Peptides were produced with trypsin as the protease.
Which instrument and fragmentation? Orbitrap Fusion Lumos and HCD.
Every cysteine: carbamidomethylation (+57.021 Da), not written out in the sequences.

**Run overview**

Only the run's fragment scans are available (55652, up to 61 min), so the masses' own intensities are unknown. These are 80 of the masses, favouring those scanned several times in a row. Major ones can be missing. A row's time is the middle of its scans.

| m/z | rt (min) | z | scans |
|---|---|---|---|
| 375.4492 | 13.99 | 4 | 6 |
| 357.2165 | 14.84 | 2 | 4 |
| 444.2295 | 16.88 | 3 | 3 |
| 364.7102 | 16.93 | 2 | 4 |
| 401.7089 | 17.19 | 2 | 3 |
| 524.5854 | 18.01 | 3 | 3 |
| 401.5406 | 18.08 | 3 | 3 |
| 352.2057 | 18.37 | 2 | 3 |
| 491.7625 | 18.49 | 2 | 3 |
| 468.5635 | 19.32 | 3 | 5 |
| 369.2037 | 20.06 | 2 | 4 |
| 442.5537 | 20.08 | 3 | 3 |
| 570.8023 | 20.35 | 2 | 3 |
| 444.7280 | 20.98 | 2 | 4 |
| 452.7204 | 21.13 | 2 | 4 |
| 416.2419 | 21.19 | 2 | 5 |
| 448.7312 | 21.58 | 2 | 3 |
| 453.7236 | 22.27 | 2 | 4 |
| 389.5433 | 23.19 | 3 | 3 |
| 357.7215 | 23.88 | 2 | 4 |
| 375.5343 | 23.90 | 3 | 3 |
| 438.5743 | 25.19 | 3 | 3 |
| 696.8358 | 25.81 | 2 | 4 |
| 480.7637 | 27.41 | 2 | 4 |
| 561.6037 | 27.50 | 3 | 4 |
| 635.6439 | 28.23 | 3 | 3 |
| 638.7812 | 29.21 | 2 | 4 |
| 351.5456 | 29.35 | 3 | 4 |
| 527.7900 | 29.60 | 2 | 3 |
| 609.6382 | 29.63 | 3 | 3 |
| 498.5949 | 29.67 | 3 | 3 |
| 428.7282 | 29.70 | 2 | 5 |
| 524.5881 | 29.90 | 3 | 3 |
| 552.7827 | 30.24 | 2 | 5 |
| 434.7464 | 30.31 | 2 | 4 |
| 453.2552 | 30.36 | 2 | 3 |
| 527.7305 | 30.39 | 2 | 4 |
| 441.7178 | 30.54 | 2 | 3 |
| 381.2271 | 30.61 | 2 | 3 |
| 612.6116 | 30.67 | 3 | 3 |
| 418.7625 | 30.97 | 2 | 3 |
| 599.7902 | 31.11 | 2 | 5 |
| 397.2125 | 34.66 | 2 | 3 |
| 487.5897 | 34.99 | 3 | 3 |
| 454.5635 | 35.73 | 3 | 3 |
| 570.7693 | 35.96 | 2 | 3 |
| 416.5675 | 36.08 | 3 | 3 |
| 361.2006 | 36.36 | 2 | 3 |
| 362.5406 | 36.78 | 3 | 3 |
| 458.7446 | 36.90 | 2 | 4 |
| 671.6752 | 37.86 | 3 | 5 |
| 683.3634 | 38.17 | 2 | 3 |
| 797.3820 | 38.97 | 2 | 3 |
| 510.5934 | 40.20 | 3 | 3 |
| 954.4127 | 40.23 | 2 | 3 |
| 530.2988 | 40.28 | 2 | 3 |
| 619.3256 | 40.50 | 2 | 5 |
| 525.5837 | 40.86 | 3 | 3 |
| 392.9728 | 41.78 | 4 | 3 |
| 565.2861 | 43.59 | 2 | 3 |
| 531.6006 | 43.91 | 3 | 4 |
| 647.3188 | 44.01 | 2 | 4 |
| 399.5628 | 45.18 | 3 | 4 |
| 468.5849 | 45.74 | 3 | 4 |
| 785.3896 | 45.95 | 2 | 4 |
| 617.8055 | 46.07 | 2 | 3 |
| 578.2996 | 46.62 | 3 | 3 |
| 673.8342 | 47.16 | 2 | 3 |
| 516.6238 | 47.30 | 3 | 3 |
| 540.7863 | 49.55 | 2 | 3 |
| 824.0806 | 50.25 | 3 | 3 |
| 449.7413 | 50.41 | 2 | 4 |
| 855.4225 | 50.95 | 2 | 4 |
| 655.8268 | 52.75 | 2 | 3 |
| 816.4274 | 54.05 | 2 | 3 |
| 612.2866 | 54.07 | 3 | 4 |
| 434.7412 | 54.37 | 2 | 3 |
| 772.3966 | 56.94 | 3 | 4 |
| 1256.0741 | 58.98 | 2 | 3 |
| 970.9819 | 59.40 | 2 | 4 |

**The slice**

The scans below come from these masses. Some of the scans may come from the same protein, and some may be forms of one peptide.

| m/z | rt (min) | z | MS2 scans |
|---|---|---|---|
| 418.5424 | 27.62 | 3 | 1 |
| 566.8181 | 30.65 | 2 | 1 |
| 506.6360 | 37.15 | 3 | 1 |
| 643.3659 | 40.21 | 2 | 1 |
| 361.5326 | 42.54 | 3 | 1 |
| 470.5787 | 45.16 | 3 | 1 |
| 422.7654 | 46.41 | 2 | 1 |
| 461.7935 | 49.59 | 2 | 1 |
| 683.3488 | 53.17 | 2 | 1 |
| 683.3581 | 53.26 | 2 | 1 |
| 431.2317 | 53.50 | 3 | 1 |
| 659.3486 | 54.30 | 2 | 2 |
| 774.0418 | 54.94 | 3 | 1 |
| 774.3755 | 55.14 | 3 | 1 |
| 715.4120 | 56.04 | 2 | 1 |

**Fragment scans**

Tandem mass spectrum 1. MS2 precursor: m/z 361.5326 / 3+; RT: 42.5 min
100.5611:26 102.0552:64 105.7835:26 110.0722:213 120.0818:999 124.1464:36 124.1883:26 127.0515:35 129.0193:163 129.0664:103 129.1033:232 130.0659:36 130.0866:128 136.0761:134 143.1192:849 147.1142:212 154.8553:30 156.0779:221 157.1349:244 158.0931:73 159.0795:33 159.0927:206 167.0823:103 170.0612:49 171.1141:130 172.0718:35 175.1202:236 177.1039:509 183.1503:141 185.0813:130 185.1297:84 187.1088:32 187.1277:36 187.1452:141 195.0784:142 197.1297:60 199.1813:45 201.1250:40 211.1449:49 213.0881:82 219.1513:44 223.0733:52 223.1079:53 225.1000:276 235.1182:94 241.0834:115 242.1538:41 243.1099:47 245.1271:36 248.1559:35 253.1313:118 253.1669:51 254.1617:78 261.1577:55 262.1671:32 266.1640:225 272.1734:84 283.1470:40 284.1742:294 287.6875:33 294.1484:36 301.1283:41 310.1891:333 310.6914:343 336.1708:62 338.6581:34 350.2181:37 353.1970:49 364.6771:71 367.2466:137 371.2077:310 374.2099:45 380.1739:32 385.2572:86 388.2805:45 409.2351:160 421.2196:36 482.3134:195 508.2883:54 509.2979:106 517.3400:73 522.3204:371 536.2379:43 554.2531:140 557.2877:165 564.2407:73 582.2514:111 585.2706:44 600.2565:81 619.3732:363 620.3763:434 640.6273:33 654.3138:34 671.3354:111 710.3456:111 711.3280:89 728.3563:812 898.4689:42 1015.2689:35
Annotation: 110.0722 (imm. H), 129.1033 (y1-18), 130.0866 (y1-17), 147.1142 (y1), 157.1349 (a2), 159.0927 (imm. W), 177.1039 (y3-18^2), 185.1297 (b2), 242.1538 (b3), 266.1640 (y2-18), 284.1742 (y2), 336.1708 (y5^2), 353.1970 (y3-18), 364.6771 (y6^2), 371.2077 (y3), 421.2196 (y7^2), 508.2883 (b6-18), 557.2877 (y4), 654.3138 (y5-17), 671.3354 (y5), 710.3456 (y6-18), 711.3280 (y6-17), 728.3563 (y6), 898.4689 (y8)
Peptide candidates:
* IAGIGNWSHK (99%)

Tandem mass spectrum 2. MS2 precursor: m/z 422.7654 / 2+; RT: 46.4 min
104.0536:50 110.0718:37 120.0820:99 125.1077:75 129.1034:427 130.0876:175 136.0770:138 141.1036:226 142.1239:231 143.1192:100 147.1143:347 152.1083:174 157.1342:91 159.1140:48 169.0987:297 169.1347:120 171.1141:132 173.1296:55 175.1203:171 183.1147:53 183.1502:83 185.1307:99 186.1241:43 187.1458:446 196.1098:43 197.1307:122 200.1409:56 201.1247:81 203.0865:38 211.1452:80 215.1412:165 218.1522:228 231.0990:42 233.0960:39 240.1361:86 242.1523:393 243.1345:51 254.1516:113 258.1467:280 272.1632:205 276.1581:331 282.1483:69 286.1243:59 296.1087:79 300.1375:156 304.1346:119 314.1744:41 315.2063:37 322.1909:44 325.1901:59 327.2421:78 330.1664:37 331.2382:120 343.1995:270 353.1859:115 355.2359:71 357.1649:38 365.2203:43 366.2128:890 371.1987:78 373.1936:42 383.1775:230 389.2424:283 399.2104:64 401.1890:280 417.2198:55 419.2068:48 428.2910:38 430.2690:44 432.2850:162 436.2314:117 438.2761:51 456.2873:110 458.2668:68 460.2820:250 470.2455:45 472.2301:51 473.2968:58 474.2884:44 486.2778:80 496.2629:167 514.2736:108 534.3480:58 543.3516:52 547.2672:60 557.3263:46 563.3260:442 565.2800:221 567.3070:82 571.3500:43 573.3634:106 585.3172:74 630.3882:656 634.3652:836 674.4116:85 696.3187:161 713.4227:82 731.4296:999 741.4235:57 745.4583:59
Annotation: 129.1034 (y1-18), 130.0876 (y1-17), 147.1143 (y1), 187.1458 (a2), 197.1307 (b2-18), 215.1412 (b2), 242.1523 (internal GLA), 254.1516 (b3-18), 258.1467 (y2-18), 272.1632 (b3), 276.1581 (y2), 314.1744 (internal AIE), 343.1995 (internal TGLA), 355.2359 (internal GLAI), 389.2424 (y3), 428.2910 (a5), 438.2761 (b5-18), 456.2873 (b5), 460.2820 (y4), 573.3634 (y5), 630.3882 (y6), 713.4227 (y7-18), 731.4296 (y7)
Peptide candidates:
* LTGLAIEK (99%)
Likely also present: IPAMTIAK, 2+, precursor 422.76. Ions: 211.1452 (b2), 218.1522 (y2), 331.2382 (y3), 432.2850 (y4), 514.2736 (b5), 563.3260 (y5), 634.3652 (y6)

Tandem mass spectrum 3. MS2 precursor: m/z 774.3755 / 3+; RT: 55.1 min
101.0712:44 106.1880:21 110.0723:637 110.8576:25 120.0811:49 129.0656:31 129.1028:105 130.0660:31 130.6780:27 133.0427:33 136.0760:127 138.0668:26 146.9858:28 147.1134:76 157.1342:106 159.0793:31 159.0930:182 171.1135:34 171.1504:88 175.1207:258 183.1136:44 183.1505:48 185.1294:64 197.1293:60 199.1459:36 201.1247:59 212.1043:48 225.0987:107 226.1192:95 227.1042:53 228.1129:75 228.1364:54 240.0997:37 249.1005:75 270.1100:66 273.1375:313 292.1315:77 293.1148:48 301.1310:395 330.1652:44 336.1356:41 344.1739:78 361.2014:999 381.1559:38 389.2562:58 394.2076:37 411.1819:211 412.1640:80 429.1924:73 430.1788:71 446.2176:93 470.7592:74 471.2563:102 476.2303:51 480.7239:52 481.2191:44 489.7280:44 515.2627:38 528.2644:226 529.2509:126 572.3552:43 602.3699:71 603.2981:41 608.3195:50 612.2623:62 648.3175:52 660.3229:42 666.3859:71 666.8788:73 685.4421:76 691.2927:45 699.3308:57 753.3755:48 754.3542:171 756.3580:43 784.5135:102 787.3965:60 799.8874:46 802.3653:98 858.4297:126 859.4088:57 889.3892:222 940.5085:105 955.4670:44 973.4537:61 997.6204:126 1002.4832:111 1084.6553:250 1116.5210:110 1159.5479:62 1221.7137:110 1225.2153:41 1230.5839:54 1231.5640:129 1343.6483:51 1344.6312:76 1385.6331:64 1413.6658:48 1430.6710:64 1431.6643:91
Annotation: 101.0712 (imm. Q), 110.0723 (imm. H), 136.0760 (imm. Y), 159.0930 (imm. W), 175.1207 (y1), 183.1136 (internal SL-18), 197.1293 (internal VP), 201.1247 (internal SL), 225.0987 (internal HS), 227.1042 (internal PQ(deam)), 228.1364 (internal QV), 273.1375 (a2), 292.1315 (internal YQ), 301.1310 (b2), 344.1739 (y2-17), 361.2014 (y2), 411.1819 (b3-18), 412.1640 (b3-17), 429.1924 (b3), 446.2176 (b7^2), 476.2303 (y3), 480.7239 (b8-18^2), 481.2191 (b8-17^2), 489.7280 (b8^2), 528.2644 (b4), 603.2981 (b10^2), 660.3229 (b11^2), 754.3542 (b6), 802.3653 (y5), 889.3892 (y6), 1002.4832 (y7), 1116.5210 (y8), 1230.5839 (y9), 1343.6483 (y10), 1413.6658 (y11-17), 1430.6710 (y11), 1431.6643 (y11+i)
Peptide candidates:
* HYQVPQ(deam)HSLNNLSYYDWR (65%)
* HYQVPQHSLN(deam)NLSYYDWR (10%)
* HYQVPQHSLNNLSYYDWR with an M+1 precursor (10%)

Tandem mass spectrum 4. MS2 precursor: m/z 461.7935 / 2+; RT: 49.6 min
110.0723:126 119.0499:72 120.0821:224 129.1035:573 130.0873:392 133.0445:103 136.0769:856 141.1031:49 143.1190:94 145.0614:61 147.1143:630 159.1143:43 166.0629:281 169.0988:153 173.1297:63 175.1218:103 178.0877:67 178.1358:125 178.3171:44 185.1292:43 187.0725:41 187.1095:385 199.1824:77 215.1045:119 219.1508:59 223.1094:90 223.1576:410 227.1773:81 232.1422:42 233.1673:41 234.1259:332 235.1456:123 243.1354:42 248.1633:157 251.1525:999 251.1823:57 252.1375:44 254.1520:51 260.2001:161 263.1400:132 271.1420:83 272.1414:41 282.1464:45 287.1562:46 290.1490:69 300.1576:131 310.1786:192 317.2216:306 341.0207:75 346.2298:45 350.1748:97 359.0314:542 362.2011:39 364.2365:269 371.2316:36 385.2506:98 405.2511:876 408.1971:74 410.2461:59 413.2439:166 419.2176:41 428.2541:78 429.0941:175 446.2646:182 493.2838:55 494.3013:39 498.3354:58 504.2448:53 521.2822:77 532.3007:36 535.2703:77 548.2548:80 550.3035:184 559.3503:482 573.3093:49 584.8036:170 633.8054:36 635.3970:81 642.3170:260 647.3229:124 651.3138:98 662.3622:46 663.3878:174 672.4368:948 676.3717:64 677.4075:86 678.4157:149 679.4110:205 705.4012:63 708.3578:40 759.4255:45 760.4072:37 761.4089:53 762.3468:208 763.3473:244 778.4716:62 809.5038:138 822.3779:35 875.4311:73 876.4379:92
Annotation: 110.0723 (imm. H), 129.1035 (y1-18), 130.0873 (y1-17), 147.1143 (y1), 223.1576 (a2), 251.1525 (b2), 260.2001 (y2), 282.1464 (internal LEG-18), 300.1576 (internal LEG), 317.2216 (y3), 346.2298 (b3-18), 364.2365 (b3), 405.2511 (y7^2), 413.2439 (internal ILEG), 428.2541 (y4-18), 446.2646 (y4), 493.2838 (internal HILE), 559.3503 (y5), 635.3970 (a6), 663.3878 (b6), 672.4368 (y6)
Peptide candidates:
* LHILEGLK (99%)

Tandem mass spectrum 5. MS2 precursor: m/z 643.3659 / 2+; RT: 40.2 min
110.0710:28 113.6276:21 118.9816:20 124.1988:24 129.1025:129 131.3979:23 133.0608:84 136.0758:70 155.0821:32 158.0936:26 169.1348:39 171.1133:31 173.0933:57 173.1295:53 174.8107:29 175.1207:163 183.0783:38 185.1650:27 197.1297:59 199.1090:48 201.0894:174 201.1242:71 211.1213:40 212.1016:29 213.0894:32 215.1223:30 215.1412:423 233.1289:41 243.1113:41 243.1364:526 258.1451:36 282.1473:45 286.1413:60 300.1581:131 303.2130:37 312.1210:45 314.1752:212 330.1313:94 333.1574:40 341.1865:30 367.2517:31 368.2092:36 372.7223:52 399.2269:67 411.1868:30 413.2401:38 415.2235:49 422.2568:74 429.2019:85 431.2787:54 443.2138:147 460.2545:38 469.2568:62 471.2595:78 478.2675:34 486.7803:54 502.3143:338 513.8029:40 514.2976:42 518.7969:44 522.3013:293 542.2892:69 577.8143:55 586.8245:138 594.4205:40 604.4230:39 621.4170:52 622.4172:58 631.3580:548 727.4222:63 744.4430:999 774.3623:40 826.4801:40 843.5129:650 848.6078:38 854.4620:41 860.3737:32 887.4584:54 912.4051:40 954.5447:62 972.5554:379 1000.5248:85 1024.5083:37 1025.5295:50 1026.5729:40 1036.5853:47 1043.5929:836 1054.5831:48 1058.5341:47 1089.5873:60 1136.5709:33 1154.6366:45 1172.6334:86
Annotation: 158.0936 (y1-17), 173.0933 (internal EA-28), 175.1207 (y1), 183.0783 (internal EA-18), 201.0894 (internal EA), 215.1412 (a2), 243.1364 (b2), 282.1473 (internal AEV-18), 300.1581 (internal AEV), 303.2130 (y2), 312.1210 (internal EAE-18), 314.1752 (b3), 330.1313 (internal EAE), 372.7223 (y6^2), 413.2401 (internal AEVL), 415.2235 (a4), 422.2568 (y7^2), 429.2019 (internal EAEV), 431.2787 (y3), 443.2138 (b4), 478.2675 (y8-17^2), 486.7803 (y8^2), 502.3143 (y4), 522.3013 (y9^2), 542.2892 (b5), 577.8143 (y10-18^2), 586.8245 (y10^2), 631.3580 (y5), 727.4222 (y6-17), 744.4430 (y6), 826.4801 (y7-17), 843.5129 (y7), 954.5447 (y8-18), 972.5554 (y8), 1026.5729 (y9-17), 1043.5929 (y9), 1154.6366 (y10-18), 1172.6334 (y10)
Peptide candidates:
* LEAEVLEAQKR (99%)

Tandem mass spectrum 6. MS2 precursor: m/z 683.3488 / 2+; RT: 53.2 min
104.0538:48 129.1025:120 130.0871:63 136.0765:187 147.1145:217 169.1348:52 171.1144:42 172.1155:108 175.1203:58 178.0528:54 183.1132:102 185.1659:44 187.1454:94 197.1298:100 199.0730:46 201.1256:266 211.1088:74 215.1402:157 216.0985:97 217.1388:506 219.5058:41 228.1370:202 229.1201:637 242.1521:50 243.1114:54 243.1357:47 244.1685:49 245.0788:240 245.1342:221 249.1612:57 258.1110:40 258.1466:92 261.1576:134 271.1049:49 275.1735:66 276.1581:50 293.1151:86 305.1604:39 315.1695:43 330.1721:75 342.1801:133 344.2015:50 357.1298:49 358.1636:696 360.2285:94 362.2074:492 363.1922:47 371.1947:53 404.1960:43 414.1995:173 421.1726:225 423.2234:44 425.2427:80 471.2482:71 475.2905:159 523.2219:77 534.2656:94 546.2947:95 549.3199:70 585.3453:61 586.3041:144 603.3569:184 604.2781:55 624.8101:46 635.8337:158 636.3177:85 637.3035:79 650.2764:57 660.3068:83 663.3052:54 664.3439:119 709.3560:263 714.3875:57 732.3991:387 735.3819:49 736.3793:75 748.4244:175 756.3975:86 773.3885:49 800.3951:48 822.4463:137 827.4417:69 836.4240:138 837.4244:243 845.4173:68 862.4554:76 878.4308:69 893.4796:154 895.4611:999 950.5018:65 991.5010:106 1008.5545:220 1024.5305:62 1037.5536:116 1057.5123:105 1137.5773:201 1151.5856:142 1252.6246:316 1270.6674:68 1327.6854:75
Annotation: 129.1025 (y1-18), 130.0871 (y1-17), 136.0765 (imm. Y), 147.1145 (y1), 201.1256 (a2), 211.1088 (b2-18), 215.1402 (internal EI-28), 216.0985 (internal SQ), 229.1201 (b2), 242.1521 (internal QI), 243.1357 (internal EI), 245.0788 (internal DE), 258.1110 (internal EQ), 258.1466 (y2-17), 275.1735 (y2), 293.1151 (internal YE), 330.1721 (a3), 344.2015 (y3-18), 358.1636 (b3), 362.2074 (y3), 371.1947 (internal EQI), 421.1726 (internal YEQ), 471.2482 (b4), 475.2905 (y4), 585.3453 (y5-18), 603.3569 (y5), 714.3875 (y6-18), 732.3991 (y6), 878.4308 (y7-17), 895.4611 (y7), 991.5010 (y8-17), 1008.5545 (y8), 1137.5773 (y9), 1252.6246 (y10)
Peptide candidates:
* IDEIYEQISQK (90%)

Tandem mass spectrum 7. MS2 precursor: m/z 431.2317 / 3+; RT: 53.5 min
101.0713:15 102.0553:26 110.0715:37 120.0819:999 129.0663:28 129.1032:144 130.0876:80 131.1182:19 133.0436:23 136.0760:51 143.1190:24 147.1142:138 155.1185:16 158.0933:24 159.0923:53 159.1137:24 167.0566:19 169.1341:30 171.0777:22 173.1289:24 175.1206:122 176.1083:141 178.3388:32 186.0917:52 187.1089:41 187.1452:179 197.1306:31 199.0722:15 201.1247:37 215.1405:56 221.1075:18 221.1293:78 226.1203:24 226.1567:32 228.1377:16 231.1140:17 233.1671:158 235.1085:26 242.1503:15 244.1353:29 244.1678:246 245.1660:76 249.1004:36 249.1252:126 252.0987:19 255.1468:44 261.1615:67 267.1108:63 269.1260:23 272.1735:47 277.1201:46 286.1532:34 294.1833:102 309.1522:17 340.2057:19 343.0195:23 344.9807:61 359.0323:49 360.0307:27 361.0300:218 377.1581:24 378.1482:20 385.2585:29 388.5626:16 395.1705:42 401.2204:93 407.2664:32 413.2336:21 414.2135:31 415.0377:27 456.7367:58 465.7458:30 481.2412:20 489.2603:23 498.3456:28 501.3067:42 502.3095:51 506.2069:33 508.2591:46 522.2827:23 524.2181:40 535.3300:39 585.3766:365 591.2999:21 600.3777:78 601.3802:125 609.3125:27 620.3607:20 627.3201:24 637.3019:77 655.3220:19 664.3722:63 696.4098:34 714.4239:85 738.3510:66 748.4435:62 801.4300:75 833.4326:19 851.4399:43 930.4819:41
Annotation: 101.0713 (imm. Q), 102.0553 (imm. E), 110.0715 (imm. H), 120.0819 (imm. F), 129.1032 (y1-18), 130.0876 (y1-17), 147.1142 (y1), 221.1293 (a2), 231.1140 (b2-18), 249.1252 (b2), 294.1833 (y2), 377.1581 (internal HEQ-18), 395.1705 (internal HEQ), 401.2204 (y6^2), 407.2664 (y3), 456.7367 (y7-18^2), 465.7458 (y7^2), 481.2412 (internal TLEH), 508.2591 (internal HEQI), 522.2827 (y8^2), 524.2181 (internal EHEQ), 535.3300 (y4), 664.3722 (y5), 801.4300 (y6), 930.4819 (y7)
Peptide candidates:
* FTLEHEQIFK (99%)

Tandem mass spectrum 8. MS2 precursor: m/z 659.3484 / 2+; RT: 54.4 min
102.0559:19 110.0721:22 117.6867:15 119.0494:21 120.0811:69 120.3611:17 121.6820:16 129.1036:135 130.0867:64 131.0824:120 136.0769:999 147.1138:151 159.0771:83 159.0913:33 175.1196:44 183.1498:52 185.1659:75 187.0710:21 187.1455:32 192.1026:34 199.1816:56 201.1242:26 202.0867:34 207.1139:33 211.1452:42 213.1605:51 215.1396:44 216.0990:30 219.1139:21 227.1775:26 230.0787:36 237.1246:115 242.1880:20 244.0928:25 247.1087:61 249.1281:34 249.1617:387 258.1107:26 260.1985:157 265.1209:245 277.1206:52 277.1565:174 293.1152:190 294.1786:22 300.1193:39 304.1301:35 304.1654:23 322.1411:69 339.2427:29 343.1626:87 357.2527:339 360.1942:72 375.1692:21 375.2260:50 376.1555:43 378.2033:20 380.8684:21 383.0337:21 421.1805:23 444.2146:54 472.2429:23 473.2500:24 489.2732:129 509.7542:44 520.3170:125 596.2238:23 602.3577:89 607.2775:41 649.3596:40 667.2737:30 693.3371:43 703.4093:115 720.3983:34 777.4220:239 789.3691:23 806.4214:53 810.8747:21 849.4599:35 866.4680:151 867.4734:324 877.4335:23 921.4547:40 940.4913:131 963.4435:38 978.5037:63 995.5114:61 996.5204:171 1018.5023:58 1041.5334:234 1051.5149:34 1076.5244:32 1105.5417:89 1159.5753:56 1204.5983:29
Annotation: 102.0559 (imm. E), 129.1036 (y1-18), 130.0867 (y1-17), 136.0769 (imm. Y), 147.1138 (y1), 183.1498 (internal PI-28), 211.1452 (internal PI), 237.1246 (internal YT-28), 242.1880 (y2-18), 247.1087 (internal YT-18), 249.1617 (a2), 258.1107 (internal GAE), 260.1985 (y2), 265.1209 (internal YT), 277.1565 (b2), 293.1152 (internal EY), 304.1301 (internal TYG-18), 322.1411 (internal TYG), 339.2427 (y3-18), 357.2527 (y3), 360.1942 (b3-18), 378.2033 (b3), 520.3170 (y4), 649.3596 (y5), 720.3983 (y6), 777.4220 (y7), 940.4913 (y8), 1041.5334 (y9), 1204.5983 (y10)
Peptide candidates:
* LYTYGAEYPIK (99%)

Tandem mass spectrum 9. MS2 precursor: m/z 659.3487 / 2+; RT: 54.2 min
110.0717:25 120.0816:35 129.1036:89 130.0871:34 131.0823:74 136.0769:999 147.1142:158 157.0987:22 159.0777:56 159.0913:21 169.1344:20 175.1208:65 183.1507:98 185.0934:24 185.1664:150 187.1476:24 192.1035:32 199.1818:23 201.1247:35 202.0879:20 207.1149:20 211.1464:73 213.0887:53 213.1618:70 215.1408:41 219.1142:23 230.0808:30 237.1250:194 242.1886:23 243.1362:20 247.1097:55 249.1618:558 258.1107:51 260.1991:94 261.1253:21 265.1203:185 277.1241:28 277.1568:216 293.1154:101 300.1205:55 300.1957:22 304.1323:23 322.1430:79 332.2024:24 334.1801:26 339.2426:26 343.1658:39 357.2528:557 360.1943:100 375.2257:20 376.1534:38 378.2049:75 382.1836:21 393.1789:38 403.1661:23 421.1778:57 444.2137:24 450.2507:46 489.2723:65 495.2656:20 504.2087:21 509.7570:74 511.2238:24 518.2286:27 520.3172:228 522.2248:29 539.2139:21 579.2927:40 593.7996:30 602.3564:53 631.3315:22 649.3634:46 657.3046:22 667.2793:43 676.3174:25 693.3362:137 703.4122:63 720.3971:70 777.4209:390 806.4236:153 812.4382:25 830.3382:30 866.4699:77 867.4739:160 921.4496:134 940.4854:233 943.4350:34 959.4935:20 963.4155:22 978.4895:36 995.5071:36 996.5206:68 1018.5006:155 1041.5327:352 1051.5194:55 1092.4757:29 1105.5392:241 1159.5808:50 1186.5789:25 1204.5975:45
Same precursor as scan 8 and at about the same time. Recurring here: that scan's y3, y4, y5, y6, y7, y8, y9 and y10.
Annotation: 129.1036 (y1-18), 130.0871 (y1-17), 136.0769 (imm. Y), 147.1142 (y1), 183.1507 (internal PI-28), 211.1464 (internal PI), 237.1250 (internal YT-28), 242.1886 (y2-18), 247.1097 (internal YT-18), 249.1618 (a2), 258.1107 (internal GAE), 260.1991 (y2), 261.1253 (internal YP), 265.1203 (internal YT), 277.1568 (b2), 293.1154 (internal EY), 304.1323 (internal TYG-18), 322.1430 (internal TYG), 339.2426 (y3-18), 357.2528 (y3), 360.1943 (b3-18), 378.2049 (b3), 393.1789 (internal TYGA), 421.1778 (internal YGAE), 520.3172 (y4), 593.7996 (y10-18^2), 649.3634 (y5), 720.3971 (y6), 777.4209 (y7), 940.4854 (y8), 943.4350 (b8-18), 1041.5327 (y9), 1186.5789 (y10-18), 1204.5975 (y10)
Peptide candidates:
* LYTYGAEYPIK (99%)

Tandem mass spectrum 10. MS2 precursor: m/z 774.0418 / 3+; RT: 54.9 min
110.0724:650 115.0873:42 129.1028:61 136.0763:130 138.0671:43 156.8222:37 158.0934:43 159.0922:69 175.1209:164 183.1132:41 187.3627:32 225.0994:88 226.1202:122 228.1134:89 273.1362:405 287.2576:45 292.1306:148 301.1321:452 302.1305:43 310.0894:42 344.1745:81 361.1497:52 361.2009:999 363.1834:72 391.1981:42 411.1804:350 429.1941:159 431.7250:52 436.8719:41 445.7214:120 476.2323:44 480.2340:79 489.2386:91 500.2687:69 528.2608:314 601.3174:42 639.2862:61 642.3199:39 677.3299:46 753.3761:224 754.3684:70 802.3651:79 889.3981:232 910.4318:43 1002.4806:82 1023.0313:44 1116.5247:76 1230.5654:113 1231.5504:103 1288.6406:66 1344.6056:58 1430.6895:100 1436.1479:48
Annotation: 110.0724 (imm. H), 136.0763 (imm. Y), 158.0934 (y1-17), 159.0922 (imm. W), 175.1209 (y1), 225.0994 (internal HS), 226.1202 (internal PQ), 273.1362 (a2), 292.1306 (internal YQ), 301.1321 (b2), 344.1745 (y2-17), 361.2009 (y2), 363.1834 (internal PQH), 411.1804 (b3-18), 429.1941 (b3), 445.7214 (b7^2), 476.2323 (y3), 480.2340 (b8-18^2), 489.2386 (b8^2), 500.2687 (a4), 528.2608 (b4), 639.2862 (y4), 753.3761 (b6), 802.3651 (y5), 889.3981 (y6), 1002.4806 (y7), 1116.5247 (y8), 1230.5654 (y9), 1430.6895 (y11)
Peptide candidates:
* HYQVPQHSLNNLSYYDWR (99%)

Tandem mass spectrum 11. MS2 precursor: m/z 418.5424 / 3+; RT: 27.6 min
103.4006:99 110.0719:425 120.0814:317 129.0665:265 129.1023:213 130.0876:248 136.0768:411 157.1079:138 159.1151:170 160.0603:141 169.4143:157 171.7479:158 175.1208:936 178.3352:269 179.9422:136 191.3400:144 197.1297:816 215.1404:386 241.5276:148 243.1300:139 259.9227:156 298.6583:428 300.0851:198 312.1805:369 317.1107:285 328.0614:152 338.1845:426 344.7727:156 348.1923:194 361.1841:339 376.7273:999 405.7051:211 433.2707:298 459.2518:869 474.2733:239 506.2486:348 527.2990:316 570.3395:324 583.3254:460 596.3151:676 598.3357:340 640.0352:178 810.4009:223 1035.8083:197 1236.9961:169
Annotation: 110.0719 (imm. H), 120.0814 (imm. F), 157.1079 (y1-18), 175.1208 (y1), 215.1404 (a2), 243.1300 (b2), 298.6583 (y4^2), 312.1805 (y2), 317.1107 (internal SND), 348.1923 (y5^2), 405.7051 (y6^2), 459.2518 (y3), 506.2486 (y8^2), 596.3151 (y4), 810.4009 (y6)
Peptide candidates:
* EISNDVHFHR (99%)

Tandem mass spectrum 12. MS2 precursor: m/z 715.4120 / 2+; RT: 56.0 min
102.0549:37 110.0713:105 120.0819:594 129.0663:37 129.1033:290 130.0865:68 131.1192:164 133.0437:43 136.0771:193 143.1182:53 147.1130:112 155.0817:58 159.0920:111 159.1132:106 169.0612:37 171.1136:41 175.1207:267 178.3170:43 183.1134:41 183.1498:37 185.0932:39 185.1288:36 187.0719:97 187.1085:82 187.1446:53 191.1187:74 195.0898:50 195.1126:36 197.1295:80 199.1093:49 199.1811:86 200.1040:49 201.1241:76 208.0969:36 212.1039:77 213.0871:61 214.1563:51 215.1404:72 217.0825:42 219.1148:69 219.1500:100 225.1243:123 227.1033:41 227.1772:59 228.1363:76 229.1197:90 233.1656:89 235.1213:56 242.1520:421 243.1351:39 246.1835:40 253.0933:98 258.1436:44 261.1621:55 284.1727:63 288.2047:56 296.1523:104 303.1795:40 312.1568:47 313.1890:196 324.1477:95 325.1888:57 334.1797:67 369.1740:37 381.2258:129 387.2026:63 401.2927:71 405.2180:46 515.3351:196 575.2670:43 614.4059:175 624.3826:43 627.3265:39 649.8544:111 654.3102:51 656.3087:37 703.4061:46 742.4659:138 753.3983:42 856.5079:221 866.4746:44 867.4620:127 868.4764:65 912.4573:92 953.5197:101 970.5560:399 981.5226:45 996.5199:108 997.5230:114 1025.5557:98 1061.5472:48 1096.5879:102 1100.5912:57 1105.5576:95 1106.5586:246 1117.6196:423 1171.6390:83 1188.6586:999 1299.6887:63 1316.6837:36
Annotation: 120.0819 (imm. F), 175.1207 (y1), 191.1187 (internal AF-28), 199.1811 (internal LL-28), 200.1040 (internal QA), 214.1563 (a2), 219.1148 (internal AF), 225.1243 (b2-17), 227.1772 (internal LL), 228.1363 (internal QV), 242.1520 (b2), 288.2047 (y2), 313.1890 (b3), 401.2927 (y3), 515.3351 (y4), 614.4059 (y5), 742.4659 (y6), 856.5079 (y7), 953.5197 (y8-17), 970.5560 (y8), 1100.5912 (y9-17), 1117.6196 (y9), 1171.6390 (y10-17), 1188.6586 (y10), 1299.6887 (y11-17)
Peptide candidates:
* IQAFNNQVNLLR (90%)

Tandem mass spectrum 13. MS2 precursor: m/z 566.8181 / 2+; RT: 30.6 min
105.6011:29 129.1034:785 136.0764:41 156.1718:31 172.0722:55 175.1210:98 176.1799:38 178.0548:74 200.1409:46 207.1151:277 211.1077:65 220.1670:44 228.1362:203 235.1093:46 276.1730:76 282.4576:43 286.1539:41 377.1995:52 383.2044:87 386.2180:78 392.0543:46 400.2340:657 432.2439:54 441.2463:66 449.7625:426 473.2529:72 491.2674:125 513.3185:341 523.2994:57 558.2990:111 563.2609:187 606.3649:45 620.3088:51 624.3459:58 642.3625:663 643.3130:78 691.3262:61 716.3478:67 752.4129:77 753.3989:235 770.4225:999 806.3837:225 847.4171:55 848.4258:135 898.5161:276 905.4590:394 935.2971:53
Annotation: 175.1210 (y1), 207.1151 (a2), 235.1093 (b2), 276.1730 (internal FK), 286.1539 (y3-17), 377.1995 (y7-17^2), 383.2044 (y4-17), 400.2340 (y4), 441.2463 (y8-17^2), 449.7625 (y8^2), 473.2529 (b4-18), 491.2674 (b4), 513.3185 (y5), 523.2994 (y9^2), 558.2990 (parent-17^2), 620.3088 (b5), 624.3459 (y6-18), 642.3625 (y6), 752.4129 (y7-18), 753.3989 (y7-17), 770.4225 (y7), 898.5161 (y8)
Peptide candidates:
* SFKQEIPAGR (90%)

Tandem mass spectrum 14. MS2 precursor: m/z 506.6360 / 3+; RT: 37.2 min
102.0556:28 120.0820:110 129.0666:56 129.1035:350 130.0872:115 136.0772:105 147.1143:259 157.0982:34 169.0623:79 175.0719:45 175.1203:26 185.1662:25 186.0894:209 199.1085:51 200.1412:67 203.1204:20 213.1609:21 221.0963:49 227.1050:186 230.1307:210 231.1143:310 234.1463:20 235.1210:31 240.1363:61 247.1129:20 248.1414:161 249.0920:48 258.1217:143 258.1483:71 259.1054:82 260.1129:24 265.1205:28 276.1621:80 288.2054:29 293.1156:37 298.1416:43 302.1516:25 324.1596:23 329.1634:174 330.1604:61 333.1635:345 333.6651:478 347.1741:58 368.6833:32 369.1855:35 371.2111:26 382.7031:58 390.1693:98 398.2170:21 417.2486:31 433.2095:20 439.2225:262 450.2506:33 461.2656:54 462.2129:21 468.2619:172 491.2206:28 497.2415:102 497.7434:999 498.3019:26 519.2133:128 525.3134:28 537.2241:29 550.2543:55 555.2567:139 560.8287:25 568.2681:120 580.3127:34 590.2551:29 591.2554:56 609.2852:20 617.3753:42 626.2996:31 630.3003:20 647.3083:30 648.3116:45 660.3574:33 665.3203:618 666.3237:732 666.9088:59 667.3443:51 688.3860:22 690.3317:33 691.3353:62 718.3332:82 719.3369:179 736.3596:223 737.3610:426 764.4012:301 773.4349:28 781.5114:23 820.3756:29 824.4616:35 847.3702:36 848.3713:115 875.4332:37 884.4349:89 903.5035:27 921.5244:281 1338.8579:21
Annotation: 129.1035 (y1-18), 130.0872 (y1-17), 147.1143 (y1), 169.0623 (b2-17), 186.0894 (b2), 234.1463 (y2), 371.2111 (y3), 450.2506 (y4-18), 461.2656 (y9^2), 468.2619 (y4), 525.3134 (y10^2), 560.8287 (y11^2), 617.3753 (y12^2), 666.9088 (y13^2), 824.4616 (y8), 903.5035 (y9-18), 921.5244 (y9)
Peptide candidates:
* GQVLAKPGSIVPHSK (90%)
Likely also present: QFAPEYEK, 2+, precursor 506.25. Ions: 347.1741 (b3), 439.2225 (y3), 568.2681 (y4), 665.3203 (y5), 736.3596 (y6)

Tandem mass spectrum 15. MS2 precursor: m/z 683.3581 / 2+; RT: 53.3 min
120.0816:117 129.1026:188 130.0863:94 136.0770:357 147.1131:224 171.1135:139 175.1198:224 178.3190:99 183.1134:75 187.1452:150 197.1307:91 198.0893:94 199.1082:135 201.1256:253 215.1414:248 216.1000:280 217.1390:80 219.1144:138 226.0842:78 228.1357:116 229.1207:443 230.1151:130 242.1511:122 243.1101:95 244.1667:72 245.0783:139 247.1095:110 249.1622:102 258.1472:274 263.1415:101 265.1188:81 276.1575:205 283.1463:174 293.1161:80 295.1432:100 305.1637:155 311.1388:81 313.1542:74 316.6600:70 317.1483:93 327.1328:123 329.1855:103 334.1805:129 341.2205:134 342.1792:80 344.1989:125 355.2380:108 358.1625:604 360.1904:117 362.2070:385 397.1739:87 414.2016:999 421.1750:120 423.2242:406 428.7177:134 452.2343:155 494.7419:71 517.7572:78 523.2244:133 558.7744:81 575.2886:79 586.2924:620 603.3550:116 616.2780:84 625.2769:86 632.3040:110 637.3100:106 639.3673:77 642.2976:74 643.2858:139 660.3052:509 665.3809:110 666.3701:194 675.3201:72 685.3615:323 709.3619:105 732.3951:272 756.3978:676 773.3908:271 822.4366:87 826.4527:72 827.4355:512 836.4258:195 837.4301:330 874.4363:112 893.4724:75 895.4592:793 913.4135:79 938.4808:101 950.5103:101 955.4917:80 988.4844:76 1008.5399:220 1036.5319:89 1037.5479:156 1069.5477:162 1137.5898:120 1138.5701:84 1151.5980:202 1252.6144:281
The same precursor as scan 6 and at about the same time. Shared peaks include scan 6's y1, y3, y5, y6, y7, y8, y9 and y10.
Annotation: 129.1026 (y1-18), 130.0863 (y1-17), 136.0770 (imm. Y), 147.1131 (y1), 201.1256 (a2), 229.1207 (b2), 258.1472 (y2-17), 329.1855 (internal QIS), 344.1989 (y3-18), 358.1625 (b3), 362.2070 (y3), 421.1750 (internal YEQ), 603.3550 (y5), 732.3951 (y6), 895.4592 (y7), 1008.5399 (y8), 1137.5898 (y9), 1252.6144 (y10)
Peptide candidates:
* IDEIYEQISQK (99%)

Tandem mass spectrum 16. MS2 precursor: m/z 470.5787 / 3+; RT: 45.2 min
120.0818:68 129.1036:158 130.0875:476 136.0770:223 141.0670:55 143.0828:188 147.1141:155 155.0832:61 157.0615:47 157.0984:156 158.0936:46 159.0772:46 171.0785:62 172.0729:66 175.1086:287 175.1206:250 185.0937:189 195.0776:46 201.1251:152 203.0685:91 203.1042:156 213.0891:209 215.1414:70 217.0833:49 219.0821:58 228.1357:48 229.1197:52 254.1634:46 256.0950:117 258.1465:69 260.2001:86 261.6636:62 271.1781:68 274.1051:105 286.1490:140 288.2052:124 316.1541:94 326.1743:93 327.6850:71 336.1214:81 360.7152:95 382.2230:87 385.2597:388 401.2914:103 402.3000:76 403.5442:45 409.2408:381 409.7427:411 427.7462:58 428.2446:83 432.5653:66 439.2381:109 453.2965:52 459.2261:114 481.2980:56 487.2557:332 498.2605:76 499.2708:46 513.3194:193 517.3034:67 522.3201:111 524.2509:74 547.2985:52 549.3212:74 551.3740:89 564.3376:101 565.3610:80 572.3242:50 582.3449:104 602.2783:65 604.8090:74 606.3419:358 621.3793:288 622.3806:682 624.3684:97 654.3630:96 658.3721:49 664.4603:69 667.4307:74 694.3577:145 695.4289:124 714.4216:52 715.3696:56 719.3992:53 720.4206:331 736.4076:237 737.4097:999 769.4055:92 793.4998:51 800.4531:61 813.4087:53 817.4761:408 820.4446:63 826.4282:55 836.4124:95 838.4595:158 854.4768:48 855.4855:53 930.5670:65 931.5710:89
Annotation: 129.1036 (y1-18), 130.0875 (y1-17), 147.1141 (y1), 195.0776 (b2-17), 260.2001 (y2), 327.6850 (y5^2), 427.7462 (y7^2), 428.2446 (y7^2+i), 517.3034 (y4), 654.3630 (y5), 854.4768 (y7), 855.4855 (y7+i)
Peptide candidates:
* NPDDLSLHQELK with an M+1 precursor (65%)

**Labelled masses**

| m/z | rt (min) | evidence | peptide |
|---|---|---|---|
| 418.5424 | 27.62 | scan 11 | EISNDVHFHR |
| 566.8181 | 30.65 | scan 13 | SFKQEIPAGR |
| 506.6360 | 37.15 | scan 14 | GQVLAKPGSIVPHSK |
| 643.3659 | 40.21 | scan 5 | LEAEVLEAQKR |
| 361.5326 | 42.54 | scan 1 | IAGIGNWSHK |
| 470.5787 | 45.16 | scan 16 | NPDDLSLHQELK with an M+1 precursor (uncertain) |
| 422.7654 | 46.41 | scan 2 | LTGLAIEK |
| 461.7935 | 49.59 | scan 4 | LHILEGLK |
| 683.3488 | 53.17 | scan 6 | IDEIYEQISQK |
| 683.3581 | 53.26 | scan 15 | IDEIYEQISQK |
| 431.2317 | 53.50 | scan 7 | FTLEHEQIFK |
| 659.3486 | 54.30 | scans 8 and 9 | LYTYGAEYPIK |
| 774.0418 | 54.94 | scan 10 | HYQVPQHSLNNLSYYDWR |
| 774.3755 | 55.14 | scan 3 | HYQVPQ(deam)HSLNNLSYYDWR (uncertain) |
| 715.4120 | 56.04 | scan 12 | IQAFNNQVNLLR |